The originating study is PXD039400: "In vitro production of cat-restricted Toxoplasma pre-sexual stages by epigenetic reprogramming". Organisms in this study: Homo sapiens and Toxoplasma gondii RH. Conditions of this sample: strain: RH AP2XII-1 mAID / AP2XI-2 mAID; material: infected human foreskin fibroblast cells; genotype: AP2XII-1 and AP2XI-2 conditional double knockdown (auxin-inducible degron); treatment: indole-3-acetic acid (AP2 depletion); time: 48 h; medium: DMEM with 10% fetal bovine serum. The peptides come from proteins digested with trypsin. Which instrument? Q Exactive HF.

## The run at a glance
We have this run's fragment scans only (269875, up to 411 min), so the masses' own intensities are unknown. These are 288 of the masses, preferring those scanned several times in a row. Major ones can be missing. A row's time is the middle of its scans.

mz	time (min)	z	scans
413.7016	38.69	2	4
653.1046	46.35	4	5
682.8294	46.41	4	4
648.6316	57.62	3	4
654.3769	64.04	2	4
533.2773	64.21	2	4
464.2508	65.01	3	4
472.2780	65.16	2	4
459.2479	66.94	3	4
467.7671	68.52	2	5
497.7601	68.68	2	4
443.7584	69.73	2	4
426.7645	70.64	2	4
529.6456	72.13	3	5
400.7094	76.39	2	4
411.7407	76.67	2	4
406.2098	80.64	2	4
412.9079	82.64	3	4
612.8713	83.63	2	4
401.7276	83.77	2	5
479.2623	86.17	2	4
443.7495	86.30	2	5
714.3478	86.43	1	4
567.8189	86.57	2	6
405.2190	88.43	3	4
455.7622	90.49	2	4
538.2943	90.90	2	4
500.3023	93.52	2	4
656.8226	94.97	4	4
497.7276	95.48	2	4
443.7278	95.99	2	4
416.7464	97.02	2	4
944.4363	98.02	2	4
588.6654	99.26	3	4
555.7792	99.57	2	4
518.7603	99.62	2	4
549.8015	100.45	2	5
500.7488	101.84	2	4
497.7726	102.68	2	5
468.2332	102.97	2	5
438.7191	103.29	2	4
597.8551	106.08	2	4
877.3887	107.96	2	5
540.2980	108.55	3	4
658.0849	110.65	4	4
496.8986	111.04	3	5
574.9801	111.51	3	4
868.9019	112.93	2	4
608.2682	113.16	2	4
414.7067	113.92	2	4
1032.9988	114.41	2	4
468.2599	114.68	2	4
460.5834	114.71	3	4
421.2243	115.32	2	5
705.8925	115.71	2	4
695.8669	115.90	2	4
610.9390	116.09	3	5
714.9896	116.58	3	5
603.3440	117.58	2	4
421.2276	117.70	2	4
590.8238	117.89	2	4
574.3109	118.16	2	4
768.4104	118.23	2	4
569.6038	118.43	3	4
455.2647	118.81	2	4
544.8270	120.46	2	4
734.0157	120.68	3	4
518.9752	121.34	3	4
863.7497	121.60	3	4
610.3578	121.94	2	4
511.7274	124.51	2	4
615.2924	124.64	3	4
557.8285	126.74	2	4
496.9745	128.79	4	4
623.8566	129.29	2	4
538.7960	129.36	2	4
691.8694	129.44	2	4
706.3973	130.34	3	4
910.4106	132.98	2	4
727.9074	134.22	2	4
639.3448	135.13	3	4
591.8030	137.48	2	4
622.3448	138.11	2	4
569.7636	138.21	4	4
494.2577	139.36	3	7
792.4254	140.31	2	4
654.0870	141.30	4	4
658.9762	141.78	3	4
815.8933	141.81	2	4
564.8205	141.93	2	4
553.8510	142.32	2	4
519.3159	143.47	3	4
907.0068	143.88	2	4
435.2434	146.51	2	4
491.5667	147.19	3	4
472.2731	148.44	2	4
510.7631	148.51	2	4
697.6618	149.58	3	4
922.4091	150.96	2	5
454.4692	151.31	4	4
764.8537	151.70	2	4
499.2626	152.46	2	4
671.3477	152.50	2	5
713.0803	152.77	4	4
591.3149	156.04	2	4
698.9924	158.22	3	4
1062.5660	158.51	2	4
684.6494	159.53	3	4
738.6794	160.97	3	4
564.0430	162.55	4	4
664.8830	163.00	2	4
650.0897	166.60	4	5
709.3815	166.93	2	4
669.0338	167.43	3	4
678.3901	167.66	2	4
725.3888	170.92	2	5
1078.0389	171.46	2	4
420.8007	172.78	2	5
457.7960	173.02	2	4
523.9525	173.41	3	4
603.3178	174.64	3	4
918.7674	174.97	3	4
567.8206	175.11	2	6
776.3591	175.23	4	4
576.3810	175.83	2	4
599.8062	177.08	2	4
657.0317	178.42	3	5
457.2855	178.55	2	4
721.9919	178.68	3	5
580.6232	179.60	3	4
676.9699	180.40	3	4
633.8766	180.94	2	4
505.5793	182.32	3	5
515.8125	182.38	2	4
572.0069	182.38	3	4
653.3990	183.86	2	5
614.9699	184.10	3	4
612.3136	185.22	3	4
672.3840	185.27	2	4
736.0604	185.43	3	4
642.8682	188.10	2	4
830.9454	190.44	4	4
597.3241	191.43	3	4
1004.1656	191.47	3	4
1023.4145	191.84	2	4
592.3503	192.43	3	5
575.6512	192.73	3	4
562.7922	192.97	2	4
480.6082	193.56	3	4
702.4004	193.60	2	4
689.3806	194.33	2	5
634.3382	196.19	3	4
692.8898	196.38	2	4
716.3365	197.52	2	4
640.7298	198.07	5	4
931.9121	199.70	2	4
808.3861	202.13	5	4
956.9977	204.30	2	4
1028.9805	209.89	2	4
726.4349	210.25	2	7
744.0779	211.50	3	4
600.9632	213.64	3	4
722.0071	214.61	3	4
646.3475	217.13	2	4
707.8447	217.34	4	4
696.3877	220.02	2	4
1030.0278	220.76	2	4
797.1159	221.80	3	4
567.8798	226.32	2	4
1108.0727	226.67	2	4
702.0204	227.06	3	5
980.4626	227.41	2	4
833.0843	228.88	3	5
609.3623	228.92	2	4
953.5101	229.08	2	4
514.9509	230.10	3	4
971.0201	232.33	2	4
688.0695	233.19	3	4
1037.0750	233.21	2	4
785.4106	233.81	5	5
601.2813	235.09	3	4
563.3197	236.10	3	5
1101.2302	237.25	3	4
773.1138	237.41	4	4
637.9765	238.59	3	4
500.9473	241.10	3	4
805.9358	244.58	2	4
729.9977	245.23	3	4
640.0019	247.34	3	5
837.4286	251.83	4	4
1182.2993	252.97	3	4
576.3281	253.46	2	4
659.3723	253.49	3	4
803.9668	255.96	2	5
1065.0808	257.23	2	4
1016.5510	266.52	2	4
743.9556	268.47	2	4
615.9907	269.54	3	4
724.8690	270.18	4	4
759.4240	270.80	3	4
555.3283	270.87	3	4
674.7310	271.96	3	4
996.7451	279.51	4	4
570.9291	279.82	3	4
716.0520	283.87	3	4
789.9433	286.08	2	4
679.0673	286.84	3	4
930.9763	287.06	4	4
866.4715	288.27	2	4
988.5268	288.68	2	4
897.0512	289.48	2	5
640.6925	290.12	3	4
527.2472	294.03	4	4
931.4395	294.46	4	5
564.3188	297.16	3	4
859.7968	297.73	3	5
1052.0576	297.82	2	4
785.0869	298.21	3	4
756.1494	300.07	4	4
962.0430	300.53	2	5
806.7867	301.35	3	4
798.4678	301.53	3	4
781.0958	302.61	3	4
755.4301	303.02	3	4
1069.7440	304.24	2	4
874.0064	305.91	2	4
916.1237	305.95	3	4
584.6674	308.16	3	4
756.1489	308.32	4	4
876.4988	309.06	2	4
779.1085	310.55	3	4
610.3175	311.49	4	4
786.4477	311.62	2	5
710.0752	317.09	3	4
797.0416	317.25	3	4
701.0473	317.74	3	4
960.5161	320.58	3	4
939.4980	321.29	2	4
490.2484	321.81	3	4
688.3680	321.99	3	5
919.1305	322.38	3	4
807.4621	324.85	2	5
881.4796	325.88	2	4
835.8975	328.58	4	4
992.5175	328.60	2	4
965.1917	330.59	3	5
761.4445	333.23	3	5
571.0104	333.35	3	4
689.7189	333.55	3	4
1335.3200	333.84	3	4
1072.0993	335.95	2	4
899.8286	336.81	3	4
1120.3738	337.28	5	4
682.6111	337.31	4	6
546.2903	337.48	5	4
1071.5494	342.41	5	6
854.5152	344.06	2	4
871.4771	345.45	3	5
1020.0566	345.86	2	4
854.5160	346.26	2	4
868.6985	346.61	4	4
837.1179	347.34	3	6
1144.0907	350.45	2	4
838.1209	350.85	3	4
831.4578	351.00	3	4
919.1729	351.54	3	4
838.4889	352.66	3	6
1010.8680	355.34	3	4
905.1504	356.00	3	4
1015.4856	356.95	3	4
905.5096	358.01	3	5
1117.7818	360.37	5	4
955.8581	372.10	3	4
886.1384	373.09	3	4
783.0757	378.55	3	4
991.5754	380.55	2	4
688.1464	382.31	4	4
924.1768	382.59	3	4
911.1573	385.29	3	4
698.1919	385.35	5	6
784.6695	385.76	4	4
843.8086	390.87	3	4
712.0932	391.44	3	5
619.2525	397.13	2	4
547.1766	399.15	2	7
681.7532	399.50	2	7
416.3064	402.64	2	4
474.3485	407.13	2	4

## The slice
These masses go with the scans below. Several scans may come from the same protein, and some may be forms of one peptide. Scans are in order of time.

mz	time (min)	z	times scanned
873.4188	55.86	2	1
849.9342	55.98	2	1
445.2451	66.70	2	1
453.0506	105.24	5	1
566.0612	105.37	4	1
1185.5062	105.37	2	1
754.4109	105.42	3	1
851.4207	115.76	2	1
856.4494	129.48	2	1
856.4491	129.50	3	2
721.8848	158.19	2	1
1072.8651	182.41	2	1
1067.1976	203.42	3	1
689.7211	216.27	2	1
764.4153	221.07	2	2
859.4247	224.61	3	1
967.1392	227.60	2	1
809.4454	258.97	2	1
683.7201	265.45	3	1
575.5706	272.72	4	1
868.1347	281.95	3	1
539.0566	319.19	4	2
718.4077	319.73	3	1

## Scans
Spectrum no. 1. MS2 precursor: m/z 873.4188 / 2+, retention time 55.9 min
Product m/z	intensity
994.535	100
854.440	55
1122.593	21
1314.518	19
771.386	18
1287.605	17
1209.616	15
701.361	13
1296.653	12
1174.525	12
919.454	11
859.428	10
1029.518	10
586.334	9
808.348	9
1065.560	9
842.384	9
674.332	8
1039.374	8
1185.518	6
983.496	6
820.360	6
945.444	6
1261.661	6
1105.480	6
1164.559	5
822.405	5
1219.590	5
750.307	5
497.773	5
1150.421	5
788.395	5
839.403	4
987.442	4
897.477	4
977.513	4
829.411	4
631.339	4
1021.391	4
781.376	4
Peak labels: 586.334 is y5 | 701.361 is y6 +D | 897.477 is y8 +PV | 994.535 is y9 +P | 497.773 is y9++ | 1065.560 is y10 +A | 1122.593 is y11 +G | 1209.616 is y12 +S | 1296.653 is y13 +S | 977.513 is y9-NH3
Candidate peptides:
1. ASDSSSSGAPPVDLNPSR via the M+2 peak, good
From: DNA-(apurinic or apyrimidinic site) endonuclease (BN1205_037690, A0A0F7VD98, Toxoplasma gondii)

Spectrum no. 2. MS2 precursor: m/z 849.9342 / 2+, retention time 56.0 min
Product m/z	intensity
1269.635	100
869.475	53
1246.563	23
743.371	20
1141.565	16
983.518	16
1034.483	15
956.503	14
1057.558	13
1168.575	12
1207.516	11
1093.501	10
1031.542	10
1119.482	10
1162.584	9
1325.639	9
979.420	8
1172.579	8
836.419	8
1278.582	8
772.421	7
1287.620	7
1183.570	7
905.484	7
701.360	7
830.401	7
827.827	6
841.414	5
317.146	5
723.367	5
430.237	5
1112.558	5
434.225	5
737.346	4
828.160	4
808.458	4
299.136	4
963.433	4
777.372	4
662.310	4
Peak labels: 434.225 is y4 | 772.421 is y8 | 869.475 is y9 +P | 956.503 is y10 +S | 1057.558 is y11 +T | 1172.579 is y12 +D | 1269.635 is y13 +P | 317.146 is b3 +TSQ | 430.237 is b4 +L | 743.371 is b7 +PDT | 830.401 is b8 +S | 299.136 is b3-H2O | 841.414 is p-NH3++
Candidate peptides:
1. TSQLPDTSPPAAVSAEK, firm
From: WW domain containing protein (BN1205_014590, B9PY18, Toxoplasma gondii)

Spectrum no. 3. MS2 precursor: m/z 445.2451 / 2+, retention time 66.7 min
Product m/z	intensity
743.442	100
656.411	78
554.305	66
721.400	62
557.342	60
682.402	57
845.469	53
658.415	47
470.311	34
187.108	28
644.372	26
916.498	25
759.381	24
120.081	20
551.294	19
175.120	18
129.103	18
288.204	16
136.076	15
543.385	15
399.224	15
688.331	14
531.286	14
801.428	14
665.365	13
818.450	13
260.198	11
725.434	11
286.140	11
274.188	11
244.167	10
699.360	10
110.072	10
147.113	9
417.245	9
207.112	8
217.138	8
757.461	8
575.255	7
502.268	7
Peak labels: -
Candidate peptides: no reliable match

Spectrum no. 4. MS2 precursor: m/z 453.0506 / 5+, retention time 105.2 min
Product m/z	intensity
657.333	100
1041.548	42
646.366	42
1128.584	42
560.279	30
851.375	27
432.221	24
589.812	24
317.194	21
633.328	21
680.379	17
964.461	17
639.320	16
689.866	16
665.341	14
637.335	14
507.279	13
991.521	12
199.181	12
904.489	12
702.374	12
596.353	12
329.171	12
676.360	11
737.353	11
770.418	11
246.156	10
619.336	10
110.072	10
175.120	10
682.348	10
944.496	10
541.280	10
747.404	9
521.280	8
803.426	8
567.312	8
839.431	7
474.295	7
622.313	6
Peak labels: 175.120 is y1 +R | 246.156 is y2 +A | 317.194 is y3 +A | 432.221 is y4 +D | 560.279 is y6 +GA | 657.333 is y7 +P | 329.171 is y7++ | 770.418 is y8 +L | 639.320 is y7-H2O | 199.181 is a2 | 110.072 is imm H
Candidate peptides:
1. LLSPLELHTNVHHLPGADAAR, good
From: Uncharacterized protein (TGRH88_001310, A0A7J6KDX4, Toxoplasma gondii)

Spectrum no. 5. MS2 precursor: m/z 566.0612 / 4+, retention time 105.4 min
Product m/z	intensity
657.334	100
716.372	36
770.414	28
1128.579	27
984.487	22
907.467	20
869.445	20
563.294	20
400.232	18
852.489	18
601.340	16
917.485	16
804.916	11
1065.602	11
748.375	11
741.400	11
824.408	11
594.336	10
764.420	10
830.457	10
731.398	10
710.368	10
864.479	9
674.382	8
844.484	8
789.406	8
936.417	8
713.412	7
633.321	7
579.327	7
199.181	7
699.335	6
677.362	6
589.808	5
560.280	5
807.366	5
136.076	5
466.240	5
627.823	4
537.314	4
Same neutral mass as scan 4, at another charge and at about the same time. The peaks in common include scan 4's y6, y7 and y8.
Peak labels: 560.280 is y6 | 657.334 is y7 +P | 770.414 is y8 +L | 907.467 is y9 +H | 748.375 is y14++ | 804.916 is y15++ +L | 869.445 is y16++ +E | 563.294 is y11-H2O++ | 917.485 is y17-NH3++ | 199.181 is a2
Candidate peptides:
1. LLSPLELHTNVHHLPGADAAR, good
From: Uncharacterized protein (TGRH88_001310, A0A7J6KDX4, Toxoplasma gondii)
Further peaks fit a co-eluting peptide: SQHIIVNALDNIQAR [z=3] - 466.240 is b4 | 579.327 is b5 | 601.340 is y5 | 716.372 is y6

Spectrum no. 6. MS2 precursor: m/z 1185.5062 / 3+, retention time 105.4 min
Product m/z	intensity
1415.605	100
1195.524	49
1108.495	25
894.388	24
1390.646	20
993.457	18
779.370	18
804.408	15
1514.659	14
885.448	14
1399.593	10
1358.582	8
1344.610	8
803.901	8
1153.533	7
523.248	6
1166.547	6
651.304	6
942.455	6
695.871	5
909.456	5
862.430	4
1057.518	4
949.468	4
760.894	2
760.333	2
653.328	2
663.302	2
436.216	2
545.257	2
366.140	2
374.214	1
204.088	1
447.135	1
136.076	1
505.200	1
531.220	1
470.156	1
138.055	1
Peak labels: -
Candidate peptides: no reliable match

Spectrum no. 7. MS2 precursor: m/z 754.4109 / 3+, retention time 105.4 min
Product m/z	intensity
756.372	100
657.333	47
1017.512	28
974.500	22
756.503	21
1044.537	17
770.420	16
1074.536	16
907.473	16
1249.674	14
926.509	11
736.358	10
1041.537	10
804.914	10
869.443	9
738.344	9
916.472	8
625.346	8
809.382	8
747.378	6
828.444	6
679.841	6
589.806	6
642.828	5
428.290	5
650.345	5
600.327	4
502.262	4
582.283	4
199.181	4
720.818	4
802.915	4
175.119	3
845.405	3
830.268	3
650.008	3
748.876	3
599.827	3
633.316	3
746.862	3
The same neutral mass as scan 5, in a different charge state and at about the same time. Recurring here: that scan's y7, y8, y9, y15++ and y16++.
Peak labels: 175.119 is y1 +R | 657.333 is y7 | 770.420 is y8 +L | 907.473 is y9 +H | 1044.537 is y10 +H | 679.841 is y13++ +TNV | 804.914 is y15++ +LH | 869.443 is y16++ +E | 974.500 is y18++ +PL | 650.008 is y18+++ | 199.181 is a2 | 650.345 is y18+++ 13C
Candidate peptides:
1. LLSPLELHTNVHHLPGADAAR, good
From: Uncharacterized protein (TGRH88_001310, A0A7J6KDX4, Toxoplasma gondii)

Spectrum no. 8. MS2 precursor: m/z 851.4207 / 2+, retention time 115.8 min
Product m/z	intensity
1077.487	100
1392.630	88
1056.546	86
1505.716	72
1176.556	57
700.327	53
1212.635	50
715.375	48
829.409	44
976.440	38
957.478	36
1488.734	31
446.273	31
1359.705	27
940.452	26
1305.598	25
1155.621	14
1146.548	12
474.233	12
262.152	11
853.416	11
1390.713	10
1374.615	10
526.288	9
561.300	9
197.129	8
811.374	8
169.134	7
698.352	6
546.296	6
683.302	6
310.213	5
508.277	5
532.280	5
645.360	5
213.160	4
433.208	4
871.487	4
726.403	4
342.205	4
Peak labels: 262.152 is y2 +SR | 474.233 is y4 +PD | 700.327 is y6 +PE | 976.440 is y8 +FE | 1077.487 is y9 +T | 1176.556 is y10 +V | 1305.598 is y11 +E | 1392.630 is y12 +S | 1505.716 is y13 +L | 197.129 is b2 +PV | 310.213 is b3 +L | 526.288 is b5 +SE | 726.403 is b7 +VT | 683.302 is y6-NH3 | 1374.615 is y12-H2O | 508.277 is b5-H2O | 169.134 is a2 | 213.160 is int. VL
Candidate peptides:
1. PVLSEVTFEPEPDSR, firm
From: Uncharacterized protein (TGRH88_001310, A0A7J6KDX4, Toxoplasma gondii)

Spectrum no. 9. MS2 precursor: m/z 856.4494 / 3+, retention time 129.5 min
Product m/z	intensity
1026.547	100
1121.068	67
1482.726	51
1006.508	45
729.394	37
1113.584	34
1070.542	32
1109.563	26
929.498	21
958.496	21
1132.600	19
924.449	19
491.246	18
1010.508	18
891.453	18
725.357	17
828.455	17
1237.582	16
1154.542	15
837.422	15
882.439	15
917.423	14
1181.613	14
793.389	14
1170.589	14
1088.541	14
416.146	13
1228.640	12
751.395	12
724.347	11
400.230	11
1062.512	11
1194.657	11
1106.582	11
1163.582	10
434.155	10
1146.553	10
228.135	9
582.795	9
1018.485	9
Peak labels: 400.230 is y3 +PQR | 729.394 is y6 +SLE | 828.455 is y7 +V | 929.498 is y8 +T | 1026.547 is y9 +P | 1113.584 is y10 +S | 1006.508 is y18++ | 1070.542 is y19++ +Q | 1121.068 is y20++ +T | 1170.589 is y21++ +V | 228.135 is b2 +LN | 725.357 is b6-NH3 | 1010.508 is b8-NH3 | 1106.582 is b9-H2O
Candidate peptides:
1. LNVTQWERPTASASPTVSLEPQR, good
From: WW domain containing protein (BN1205_014590, B9PY18, Toxoplasma gondii)
Further peaks fit a co-eluting peptide: KVAETAVQMFITQDK [z=2] - 491.246 is y4 | 751.395 is y6 | 882.439 is y7 | 958.496 is b9 | 1109.563 is y9

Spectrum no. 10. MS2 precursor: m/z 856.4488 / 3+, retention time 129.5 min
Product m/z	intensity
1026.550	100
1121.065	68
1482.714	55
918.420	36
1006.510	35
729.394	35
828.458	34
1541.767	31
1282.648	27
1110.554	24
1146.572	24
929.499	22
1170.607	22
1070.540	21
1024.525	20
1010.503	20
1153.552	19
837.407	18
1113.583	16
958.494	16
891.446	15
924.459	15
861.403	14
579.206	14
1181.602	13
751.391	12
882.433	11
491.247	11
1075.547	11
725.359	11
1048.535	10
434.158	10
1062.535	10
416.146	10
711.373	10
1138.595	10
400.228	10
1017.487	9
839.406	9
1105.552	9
Same precursor as scan 9 and at about the same time. Shared peaks include scan 9's y7, y8, y9, y10, y18++, y19++, y20++ and y21++.
Peak labels: 400.228 is y3 +PQR | 729.394 is y6 +SLE | 828.458 is y7 +V | 929.499 is y8 +T | 1026.550 is y9 +P | 1113.583 is y10 +S | 1006.510 is y18++ | 1070.540 is y19++ +Q | 1121.065 is y20++ +T | 1170.607 is y21++ +V | 1541.767 is b14 | 711.373 is y6-H2O | 725.359 is b6-NH3 | 1010.503 is b8-NH3 | 1075.547 is b20-H2O++
Candidate peptides:
1. LNVTQWERPTASASPTVSLEPQR, good
From: WW domain containing protein (BN1205_014590, B9PY18, Toxoplasma gondii)

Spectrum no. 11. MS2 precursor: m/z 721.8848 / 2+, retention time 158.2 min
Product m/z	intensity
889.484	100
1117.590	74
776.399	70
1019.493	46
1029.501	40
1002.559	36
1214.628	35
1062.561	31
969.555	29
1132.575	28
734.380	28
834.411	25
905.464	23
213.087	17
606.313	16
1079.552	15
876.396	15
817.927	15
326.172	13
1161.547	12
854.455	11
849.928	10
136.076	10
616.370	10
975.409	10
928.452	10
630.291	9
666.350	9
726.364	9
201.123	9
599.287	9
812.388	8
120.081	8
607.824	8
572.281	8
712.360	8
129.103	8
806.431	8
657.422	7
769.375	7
Peak labels: 616.370 is y5 | 776.399 is y6 +C[Carbamidomethyl] | 889.484 is y7 +L | 1002.559 is y8 +I | 1117.590 is y9 +D | 1214.628 is y10 +P | 607.824 is y10++ | 326.172 is b3 +IDP | 129.103 is y1-H2O | 201.123 is a2 | 213.087 is int. DP | 599.287 is int. PDILC[Carbamidomethyl]
Candidate peptides:
1. IDPDILC[Carbamidomethyl]LQEVK, firm
From: DNA-(apurinic or apyrimidinic site) endonuclease (BN1205_037690, A0A0F7VD98, Toxoplasma gondii)

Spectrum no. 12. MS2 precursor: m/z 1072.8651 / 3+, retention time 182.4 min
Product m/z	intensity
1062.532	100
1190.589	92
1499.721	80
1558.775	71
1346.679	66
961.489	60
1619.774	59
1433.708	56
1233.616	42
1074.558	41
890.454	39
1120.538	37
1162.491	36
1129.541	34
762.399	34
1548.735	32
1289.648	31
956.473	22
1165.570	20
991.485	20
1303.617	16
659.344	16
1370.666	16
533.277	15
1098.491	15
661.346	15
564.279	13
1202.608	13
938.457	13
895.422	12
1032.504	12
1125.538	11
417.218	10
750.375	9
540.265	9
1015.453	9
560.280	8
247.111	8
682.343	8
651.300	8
Peak labels: 533.277 is y4 | 661.346 is y5 +Q | 762.399 is y6 +T | 890.454 is y7 +Q | 961.489 is y8 +A | 1062.532 is y9 +T | 1190.589 is y10 +Q | 1289.648 is y11 +V | 1346.679 is y12 +G | 1433.708 is y13 +S | 1548.735 is y14 +D | 1619.774 is y15 +A | 938.457 is y18++ +GAQ | 1558.775 is y30++ | 247.111 is b2 +VM[Oxidation] | 417.218 is b4 +VA | 659.344 is b6 +LE | 956.473 is b9 +PEA | 540.265 is int. PEALE
Candidate peptides:
1. VM[Oxidation]VALEPEALEAAGAQADSGVQTAQTQNFPR via the M+1 peak, firm
From: Uncharacterized protein (TGRH88_001310, A0A7J6KDX4, Toxoplasma gondii)

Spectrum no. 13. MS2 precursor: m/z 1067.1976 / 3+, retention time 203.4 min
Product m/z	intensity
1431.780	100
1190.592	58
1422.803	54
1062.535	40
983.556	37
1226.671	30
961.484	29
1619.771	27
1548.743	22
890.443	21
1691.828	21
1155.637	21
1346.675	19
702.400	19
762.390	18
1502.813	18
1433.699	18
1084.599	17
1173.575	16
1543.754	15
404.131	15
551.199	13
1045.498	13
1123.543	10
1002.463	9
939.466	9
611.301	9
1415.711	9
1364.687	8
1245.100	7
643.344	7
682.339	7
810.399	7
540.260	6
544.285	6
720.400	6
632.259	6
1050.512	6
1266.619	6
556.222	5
Peak labels: 762.390 is y6 | 890.443 is y7 +Q | 961.484 is y8 +A | 1062.535 is y9 +T | 1190.592 is y10 +Q | 1346.675 is y12 +GV | 1433.699 is y13 +S | 1548.743 is y14 +D | 1619.771 is y15 +A | 810.399 is y15++ | 643.344 is b6 | 1045.498 is y9-NH3 | 1173.575 is y10-NH3 | 1415.711 is y13-H2O | 611.301 is int. PEALEA
Candidate peptides:
1. VMVALEPEALEAAGAQADSGVQTAQTQNFPR, good
From: Uncharacterized protein (TGRH88_001310, A0A7J6KDX4, Toxoplasma gondii)

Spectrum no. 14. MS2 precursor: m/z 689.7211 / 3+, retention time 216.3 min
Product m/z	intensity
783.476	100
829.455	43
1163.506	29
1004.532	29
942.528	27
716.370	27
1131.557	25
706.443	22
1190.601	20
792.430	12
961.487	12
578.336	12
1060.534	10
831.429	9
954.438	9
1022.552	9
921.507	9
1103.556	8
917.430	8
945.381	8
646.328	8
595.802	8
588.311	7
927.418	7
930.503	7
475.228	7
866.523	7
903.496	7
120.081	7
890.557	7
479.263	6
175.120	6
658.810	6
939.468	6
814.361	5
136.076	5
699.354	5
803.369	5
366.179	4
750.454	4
Peak labels: 175.120 is y1 +R | 783.476 is y7 | 930.503 is y8 +M[Oxidation] | 366.179 is b3 +LDH | 479.263 is b4 +I | 578.336 is b5 +V | 921.507 is b8 +LTE | 1022.552 is b9 +T | 903.496 is b8-H2O
Candidate peptides:
1. LDHIVLTETLM[Oxidation]PAVELVR via the M+2 peak, good
From: DNA-(apurinic or apyrimidinic site) endonuclease (BN1205_037690, A0A0F7VD98, Toxoplasma gondii)

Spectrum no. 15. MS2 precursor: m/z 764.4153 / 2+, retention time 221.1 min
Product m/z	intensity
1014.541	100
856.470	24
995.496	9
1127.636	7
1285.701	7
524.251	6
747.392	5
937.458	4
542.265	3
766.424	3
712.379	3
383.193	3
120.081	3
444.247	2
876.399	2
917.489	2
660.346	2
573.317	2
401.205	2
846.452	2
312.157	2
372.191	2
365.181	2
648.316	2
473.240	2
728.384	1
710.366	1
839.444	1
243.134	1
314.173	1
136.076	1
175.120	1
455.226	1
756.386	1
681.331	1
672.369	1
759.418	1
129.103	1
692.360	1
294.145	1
Peak labels: 175.120 is y1 +R | 648.316 is y5 | 747.392 is y6 +V | 846.452 is y7 +V | 917.489 is y8 +A | 1014.541 is y9 +P | 1127.636 is y10 +L | 1285.701 is y12 +SA | 243.134 is b2 +EI | 401.205 is b4 +SA | 312.157 is b3-H2O | 383.193 is b4-H2O | 314.173 is int. EAL
Candidate peptides:
1. EISALPAVVC[Carbamidomethyl]EALR, firm
From: DNA-(apurinic or apyrimidinic site) endonuclease (BN1205_037690, A0A0F7VD98, Toxoplasma gondii)

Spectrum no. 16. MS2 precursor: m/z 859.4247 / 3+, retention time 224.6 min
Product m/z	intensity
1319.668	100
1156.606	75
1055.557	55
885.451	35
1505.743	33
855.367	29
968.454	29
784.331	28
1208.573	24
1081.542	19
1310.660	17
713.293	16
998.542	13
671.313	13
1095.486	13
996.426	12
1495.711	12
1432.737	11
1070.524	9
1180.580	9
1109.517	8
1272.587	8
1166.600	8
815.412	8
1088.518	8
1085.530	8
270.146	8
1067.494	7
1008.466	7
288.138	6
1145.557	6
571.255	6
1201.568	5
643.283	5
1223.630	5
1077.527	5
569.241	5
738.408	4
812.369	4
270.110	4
Peak labels: 569.241 is y4 | 713.293 is y6 +GS | 784.331 is y7 +A | 855.367 is y8 +A | 968.454 is y9 +L | 1081.542 is y10 +L | 1505.743 is y14 | 1088.518 is y19++ | 1495.711 is b13 | 270.146 is b3-H2O
Candidate peptides:
1. STVLSLDW[Dioxidation]HPNNVLLAAGSC[Carbamidomethyl]DFK, speculative
From: Actin-related protein 2/3 complex subunit 1B (ARPC1B, O15143, Homo sapiens) (or a close relative), if the peptide is right

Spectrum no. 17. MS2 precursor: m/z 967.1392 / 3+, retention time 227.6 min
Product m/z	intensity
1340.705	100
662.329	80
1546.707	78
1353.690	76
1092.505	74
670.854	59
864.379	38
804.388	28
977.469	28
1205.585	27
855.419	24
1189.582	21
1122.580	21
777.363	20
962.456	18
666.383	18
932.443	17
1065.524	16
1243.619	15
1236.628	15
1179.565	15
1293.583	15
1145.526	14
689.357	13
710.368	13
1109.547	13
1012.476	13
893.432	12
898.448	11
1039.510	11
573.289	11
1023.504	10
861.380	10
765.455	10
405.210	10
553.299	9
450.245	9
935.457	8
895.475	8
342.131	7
Peak labels: 450.245 is y3 +QFR | 662.329 is y5 +PD | 777.363 is y6 +D | 864.379 is y7 +S | 977.469 is y8 +L | 1092.505 is y9 +D | 1205.585 is y10 +I | 1546.707 is y13 +PED | 1353.690 is b12 | 553.299 is b10-NH3++ | 342.131 is int. PED
Candidate peptides:
1. KPLVWVGDLNC[Carbamidomethyl]APEDIDLSDPDQFR, good
From: DNA-(apurinic or apyrimidinic site) endonuclease (BN1205_037690, A0A0F7VD98, Toxoplasma gondii)

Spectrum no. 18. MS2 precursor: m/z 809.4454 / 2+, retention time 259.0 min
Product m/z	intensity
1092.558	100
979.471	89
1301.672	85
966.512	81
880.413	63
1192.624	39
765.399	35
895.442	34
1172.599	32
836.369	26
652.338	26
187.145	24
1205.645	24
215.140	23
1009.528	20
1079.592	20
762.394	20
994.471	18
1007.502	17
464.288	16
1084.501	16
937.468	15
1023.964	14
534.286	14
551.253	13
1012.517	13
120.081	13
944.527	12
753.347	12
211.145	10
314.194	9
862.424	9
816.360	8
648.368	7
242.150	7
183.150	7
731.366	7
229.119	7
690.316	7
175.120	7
Peak labels: 551.253 is y5 | 880.413 is y8 +DIT | 979.471 is y9 +V | 1092.558 is y10 +L | 1205.645 is y11 +L | 215.140 is b2 +TL | 187.145 is a2
Candidate peptides:
1. TLTPLLVDITTMGDK, good
From: Uncharacterized protein (TGRH88_001310, A0A7J6KDX4, Toxoplasma gondii)

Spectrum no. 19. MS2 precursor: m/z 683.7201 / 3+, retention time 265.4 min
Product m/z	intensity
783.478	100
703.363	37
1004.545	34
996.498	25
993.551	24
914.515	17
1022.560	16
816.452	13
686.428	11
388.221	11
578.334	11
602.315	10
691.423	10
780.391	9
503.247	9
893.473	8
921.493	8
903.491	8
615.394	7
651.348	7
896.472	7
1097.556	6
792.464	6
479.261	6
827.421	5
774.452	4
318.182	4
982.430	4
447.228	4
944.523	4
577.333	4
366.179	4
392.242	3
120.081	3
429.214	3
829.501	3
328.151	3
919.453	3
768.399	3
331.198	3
Peak labels: 615.394 is y5 | 686.428 is y6 +A | 783.478 is y7 +P | 392.242 is y7++ | 914.515 is y8 +M | 366.179 is b3 +LDH | 479.261 is b4 +I | 578.334 is b5 +V | 691.423 is b6 +L | 792.464 is b7 +T | 921.493 is b8 +E | 1022.560 is b9 +T | 774.452 is b7-H2O | 903.491 is b8-H2O | 1004.545 is b9-H2O
Candidate peptides:
1. LDHIVLTETLMPAVELVR, firm
From: DNA-(apurinic or apyrimidinic site) endonuclease (BN1205_037690, A0A0F7VD98, Toxoplasma gondii)
Further peaks fit a co-eluting peptide: FGIVEGLMTTVHAM[Oxidation]TANQLTVDGPSK [z=4] - 318.182 is b3 | 331.198 is y3 | 388.221 is y4 | 503.247 is y5 | 602.315 is y6 | 703.363 is y7 | 816.452 is y8

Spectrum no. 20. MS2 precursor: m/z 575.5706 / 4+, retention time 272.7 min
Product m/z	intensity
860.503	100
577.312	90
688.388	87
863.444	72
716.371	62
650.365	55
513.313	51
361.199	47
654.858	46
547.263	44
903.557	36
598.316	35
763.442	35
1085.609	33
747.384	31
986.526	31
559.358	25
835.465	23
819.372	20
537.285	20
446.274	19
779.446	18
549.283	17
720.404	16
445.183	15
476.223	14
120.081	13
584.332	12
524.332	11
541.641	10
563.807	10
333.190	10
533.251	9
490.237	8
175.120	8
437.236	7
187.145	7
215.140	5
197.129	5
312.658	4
Peak labels: 175.120 is y1 +R | 361.199 is y2 +W | 476.223 is y3 +D | 547.263 is y4 +A | 747.384 is y6 +SL | 1085.609 is y19++ | 333.190 is b6++ | 563.807 is b10++ | 720.404 is b13++ +SLL | 598.316 is b11-H2O++ | 654.858 is b12-H2O++ | 549.283 is int. PNHSL
Candidate peptides:
1. EALHTLLPNHSLLISLADWR, good
From: DNA-(apurinic or apyrimidinic site) endonuclease (BN1205_037690, A0A0F7VD98, Toxoplasma gondii)
Further peaks fit a co-eluting peptide: LRDSPFFPLLTNFR [z=3] - 650.365 is y5 | 716.371 is b6 | 763.442 is y6 | 860.503 is y7 | 863.444 is b7

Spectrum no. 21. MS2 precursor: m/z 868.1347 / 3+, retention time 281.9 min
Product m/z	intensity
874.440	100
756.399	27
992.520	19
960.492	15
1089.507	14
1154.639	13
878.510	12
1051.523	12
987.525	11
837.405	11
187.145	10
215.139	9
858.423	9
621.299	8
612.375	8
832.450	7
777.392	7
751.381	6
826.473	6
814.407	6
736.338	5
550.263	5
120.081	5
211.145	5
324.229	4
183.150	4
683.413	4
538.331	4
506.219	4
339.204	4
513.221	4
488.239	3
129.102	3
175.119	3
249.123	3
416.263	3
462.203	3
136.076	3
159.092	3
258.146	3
Peak labels: 550.263 is y4 | 621.299 is y5 +A | 777.392 is y7 +GV | 874.440 is y8 +P | 987.525 is y9 +L | 215.139 is b2 +TL | 129.102 is y1-H2O | 462.203 is y3-NH3 | 187.145 is a2 | 183.150 is int. PL-CO | 211.145 is int. PL | 324.229 is int. PLL | 159.092 is imm W
Candidate peptides:
1. TLTPLLVDITTM[Oxidation]GDKLPGVAAW[Dioxidation]NK, tentative
From: Uncharacterized protein (TGRH88_001310, A0A7J6KDX4, Toxoplasma gondii), if the peptide is right

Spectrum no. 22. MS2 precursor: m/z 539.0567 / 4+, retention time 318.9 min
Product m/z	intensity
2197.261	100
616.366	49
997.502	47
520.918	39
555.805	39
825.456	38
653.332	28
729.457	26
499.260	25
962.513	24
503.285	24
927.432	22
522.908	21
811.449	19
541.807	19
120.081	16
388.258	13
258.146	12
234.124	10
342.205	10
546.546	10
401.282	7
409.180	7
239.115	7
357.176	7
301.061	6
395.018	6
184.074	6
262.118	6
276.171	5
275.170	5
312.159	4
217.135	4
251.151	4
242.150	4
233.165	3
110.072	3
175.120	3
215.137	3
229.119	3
Peak labels: 275.170 is y2 +QK | 388.258 is y3 +I | 503.285 is y4 +D | 616.366 is y5 +L | 729.457 is y6 +L | 239.115 is b2 +TH | 811.449 is b7 | 997.502 is b9 +DA | 499.260 is b9++ | 555.805 is b10++ +L | 258.146 is y2-NH3 | 229.119 is int. LD | 242.150 is int. QL | 276.171 is int. FK | 342.205 is int. LLD | 357.176 is int. DIQ | 110.072 is imm H | 120.081 is imm F
Candidate peptides:
1. THFKPSLDALVSQLLDIQK, firm
From: Uncharacterized protein (TGRH88_001310, A0A7J6KDX4, Toxoplasma gondii)

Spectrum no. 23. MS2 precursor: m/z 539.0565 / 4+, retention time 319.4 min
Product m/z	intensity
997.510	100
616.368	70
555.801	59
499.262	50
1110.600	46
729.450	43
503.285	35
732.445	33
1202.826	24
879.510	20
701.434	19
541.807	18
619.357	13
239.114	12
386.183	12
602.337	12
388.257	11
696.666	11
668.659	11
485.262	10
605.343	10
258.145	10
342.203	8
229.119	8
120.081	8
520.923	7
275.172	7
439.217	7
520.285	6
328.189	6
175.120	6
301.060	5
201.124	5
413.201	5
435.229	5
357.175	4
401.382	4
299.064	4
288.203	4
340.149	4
Same precursor as scan 22. Recurring here: that scan's b9, b9++, b10++, y2, y3, y4, y5 and y6.
Peak labels: 275.172 is y2 +QK | 388.257 is y3 +I | 503.285 is y4 +D | 616.368 is y5 +L | 729.450 is y6 +L | 239.114 is b2 +TH | 386.183 is b3 +F | 997.510 is b9 | 499.262 is b9++ | 1110.600 is b10 +L | 555.801 is b10++ | 605.343 is b11++ +V | 258.145 is y2-NH3 | 201.124 is int. SL | 229.119 is int. LD | 342.203 is int. LLD | 357.175 is int. DIQ | 413.201 is int. PSLD | 120.081 is imm F
Candidate peptides:
1. THFKPSLDALVSQLLDIQK, firm
From: Uncharacterized protein (TGRH88_001310, A0A7J6KDX4, Toxoplasma gondii)

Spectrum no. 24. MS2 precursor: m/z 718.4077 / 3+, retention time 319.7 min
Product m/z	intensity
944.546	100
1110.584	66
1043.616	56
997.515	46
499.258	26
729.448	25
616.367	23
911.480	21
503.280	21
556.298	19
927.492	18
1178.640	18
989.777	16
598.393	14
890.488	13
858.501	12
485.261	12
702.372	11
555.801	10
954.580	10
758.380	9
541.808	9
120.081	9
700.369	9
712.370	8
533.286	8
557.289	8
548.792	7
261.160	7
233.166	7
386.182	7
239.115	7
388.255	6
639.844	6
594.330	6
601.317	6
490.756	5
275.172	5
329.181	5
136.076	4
Same neutral mass as scan 22, at another charge. Recurring here: that scan's b9, b9++, b10++, y2, y3, y4, y5 and y6.
Peak labels: 275.172 is y2 +QK | 388.255 is y3 +I | 503.280 is y4 +D | 616.367 is y5 +L | 729.448 is y6 +L | 944.546 is y8 +SQ | 1043.616 is y9 +V | 239.115 is b2 +TH | 386.182 is b3 +F | 997.515 is b9 | 499.258 is b9++ | 1110.584 is b10 +L | 555.801 is b10++ | 639.844 is b12-H2O++ | 329.181 is int. SQL | 120.081 is imm F
Candidate peptides:
1. THFKPSLDALVSQLLDIQK, firm
From: Uncharacterized protein (TGRH88_001310, A0A7J6KDX4, Toxoplasma gondii)

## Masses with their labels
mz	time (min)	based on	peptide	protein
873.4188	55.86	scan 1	ASDSSSSGAPPVDLNPSR via the M+2 peak	DNA-(apurinic or apyrimidinic site) endonuclease (A0A0F7VD98)
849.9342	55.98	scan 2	TSQLPDTSPPAAVSAEK	WW domain containing protein (B9PY18)
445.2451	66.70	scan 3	unlabelled	-
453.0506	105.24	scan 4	LLSPLELHTNVHHLPGADAAR	Uncharacterized protein (A0A7J6KDX4)
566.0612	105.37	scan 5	LLSPLELHTNVHHLPGADAAR	Uncharacterized protein (A0A7J6KDX4)
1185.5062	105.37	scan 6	unlabelled	-
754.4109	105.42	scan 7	LLSPLELHTNVHHLPGADAAR	Uncharacterized protein (A0A7J6KDX4)
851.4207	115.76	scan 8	PVLSEVTFEPEPDSR	Uncharacterized protein (A0A7J6KDX4)
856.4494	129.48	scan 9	LNVTQWERPTASASPTVSLEPQR	WW domain containing protein (B9PY18)
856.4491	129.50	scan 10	LNVTQWERPTASASPTVSLEPQR	WW domain containing protein (B9PY18)
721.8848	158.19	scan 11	IDPDILC[Carbamidomethyl]LQEVK	DNA-(apurinic or apyrimidinic site) endonuclease (A0A0F7VD98)
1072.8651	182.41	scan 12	VM[Oxidation]VALEPEALEAAGAQADSGVQTAQTQNFPR via the M+1 peak	Uncharacterized protein (A0A7J6KDX4)
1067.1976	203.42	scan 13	VMVALEPEALEAAGAQADSGVQTAQTQNFPR	Uncharacterized protein (A0A7J6KDX4)
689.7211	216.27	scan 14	LDHIVLTETLM[Oxidation]PAVELVR via the M+2 peak	DNA-(apurinic or apyrimidinic site) endonuclease (A0A0F7VD98)
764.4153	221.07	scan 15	EISALPAVVC[Carbamidomethyl]EALR	DNA-(apurinic or apyrimidinic site) endonuclease (A0A0F7VD98)
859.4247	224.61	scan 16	STVLSLDW[Dioxidation]HPNNVLLAAGSC[Carbamidomethyl]DFK (only a guess)	ARPC1B (or a close relative), if the peptide is right
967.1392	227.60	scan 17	KPLVWVGDLNC[Carbamidomethyl]APEDIDLSDPDQFR	DNA-(apurinic or apyrimidinic site) endonuclease (A0A0F7VD98)
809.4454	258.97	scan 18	TLTPLLVDITTMGDK	Uncharacterized protein (A0A7J6KDX4)
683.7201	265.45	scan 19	LDHIVLTETLMPAVELVR	DNA-(apurinic or apyrimidinic site) endonuclease (A0A0F7VD98)
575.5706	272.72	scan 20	EALHTLLPNHSLLISLADWR	DNA-(apurinic or apyrimidinic site) endonuclease (A0A0F7VD98)
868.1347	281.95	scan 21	TLTPLLVDITTM[Oxidation]GDKLPGVAAW[Dioxidation]NK (only a guess)	Uncharacterized protein (A0A7J6KDX4), if the peptide is right
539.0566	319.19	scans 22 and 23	THFKPSLDALVSQLLDIQK	Uncharacterized protein (A0A7J6KDX4)
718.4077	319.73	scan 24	THFKPSLDALVSQLLDIQK	Uncharacterized protein (A0A7J6KDX4)

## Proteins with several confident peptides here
- Scans 1, 11, 14, 15, 17, 19 and 20: 6 peptides of DNA-(apurinic or apyrimidinic site) endonuclease (BN1205_037690, A0A0F7VD98, Toxoplasma gondii). These scans cover residues 158-175, 231-242, 280-299, 394-418, 498-515 and 542-555 of its 630 residues.
- Scans 2, 9 and 10: 2 peptides of WW domain containing protein (BN1205_014590, B9PY18, Toxoplasma gondii). These scans cover residues 37-59 and 398-414 of its 588 residues.
- Scans 4, 5, 7, 8, 12, 13, 18, 22, 23 and 24: 5 peptides of Uncharacterized protein (TGRH88_001310, A0A7J6KDX4, Toxoplasma gondii). These scans cover residues 196-247, 318-336 and 347-376 of its 387 residues. Scan 21 may belong here too.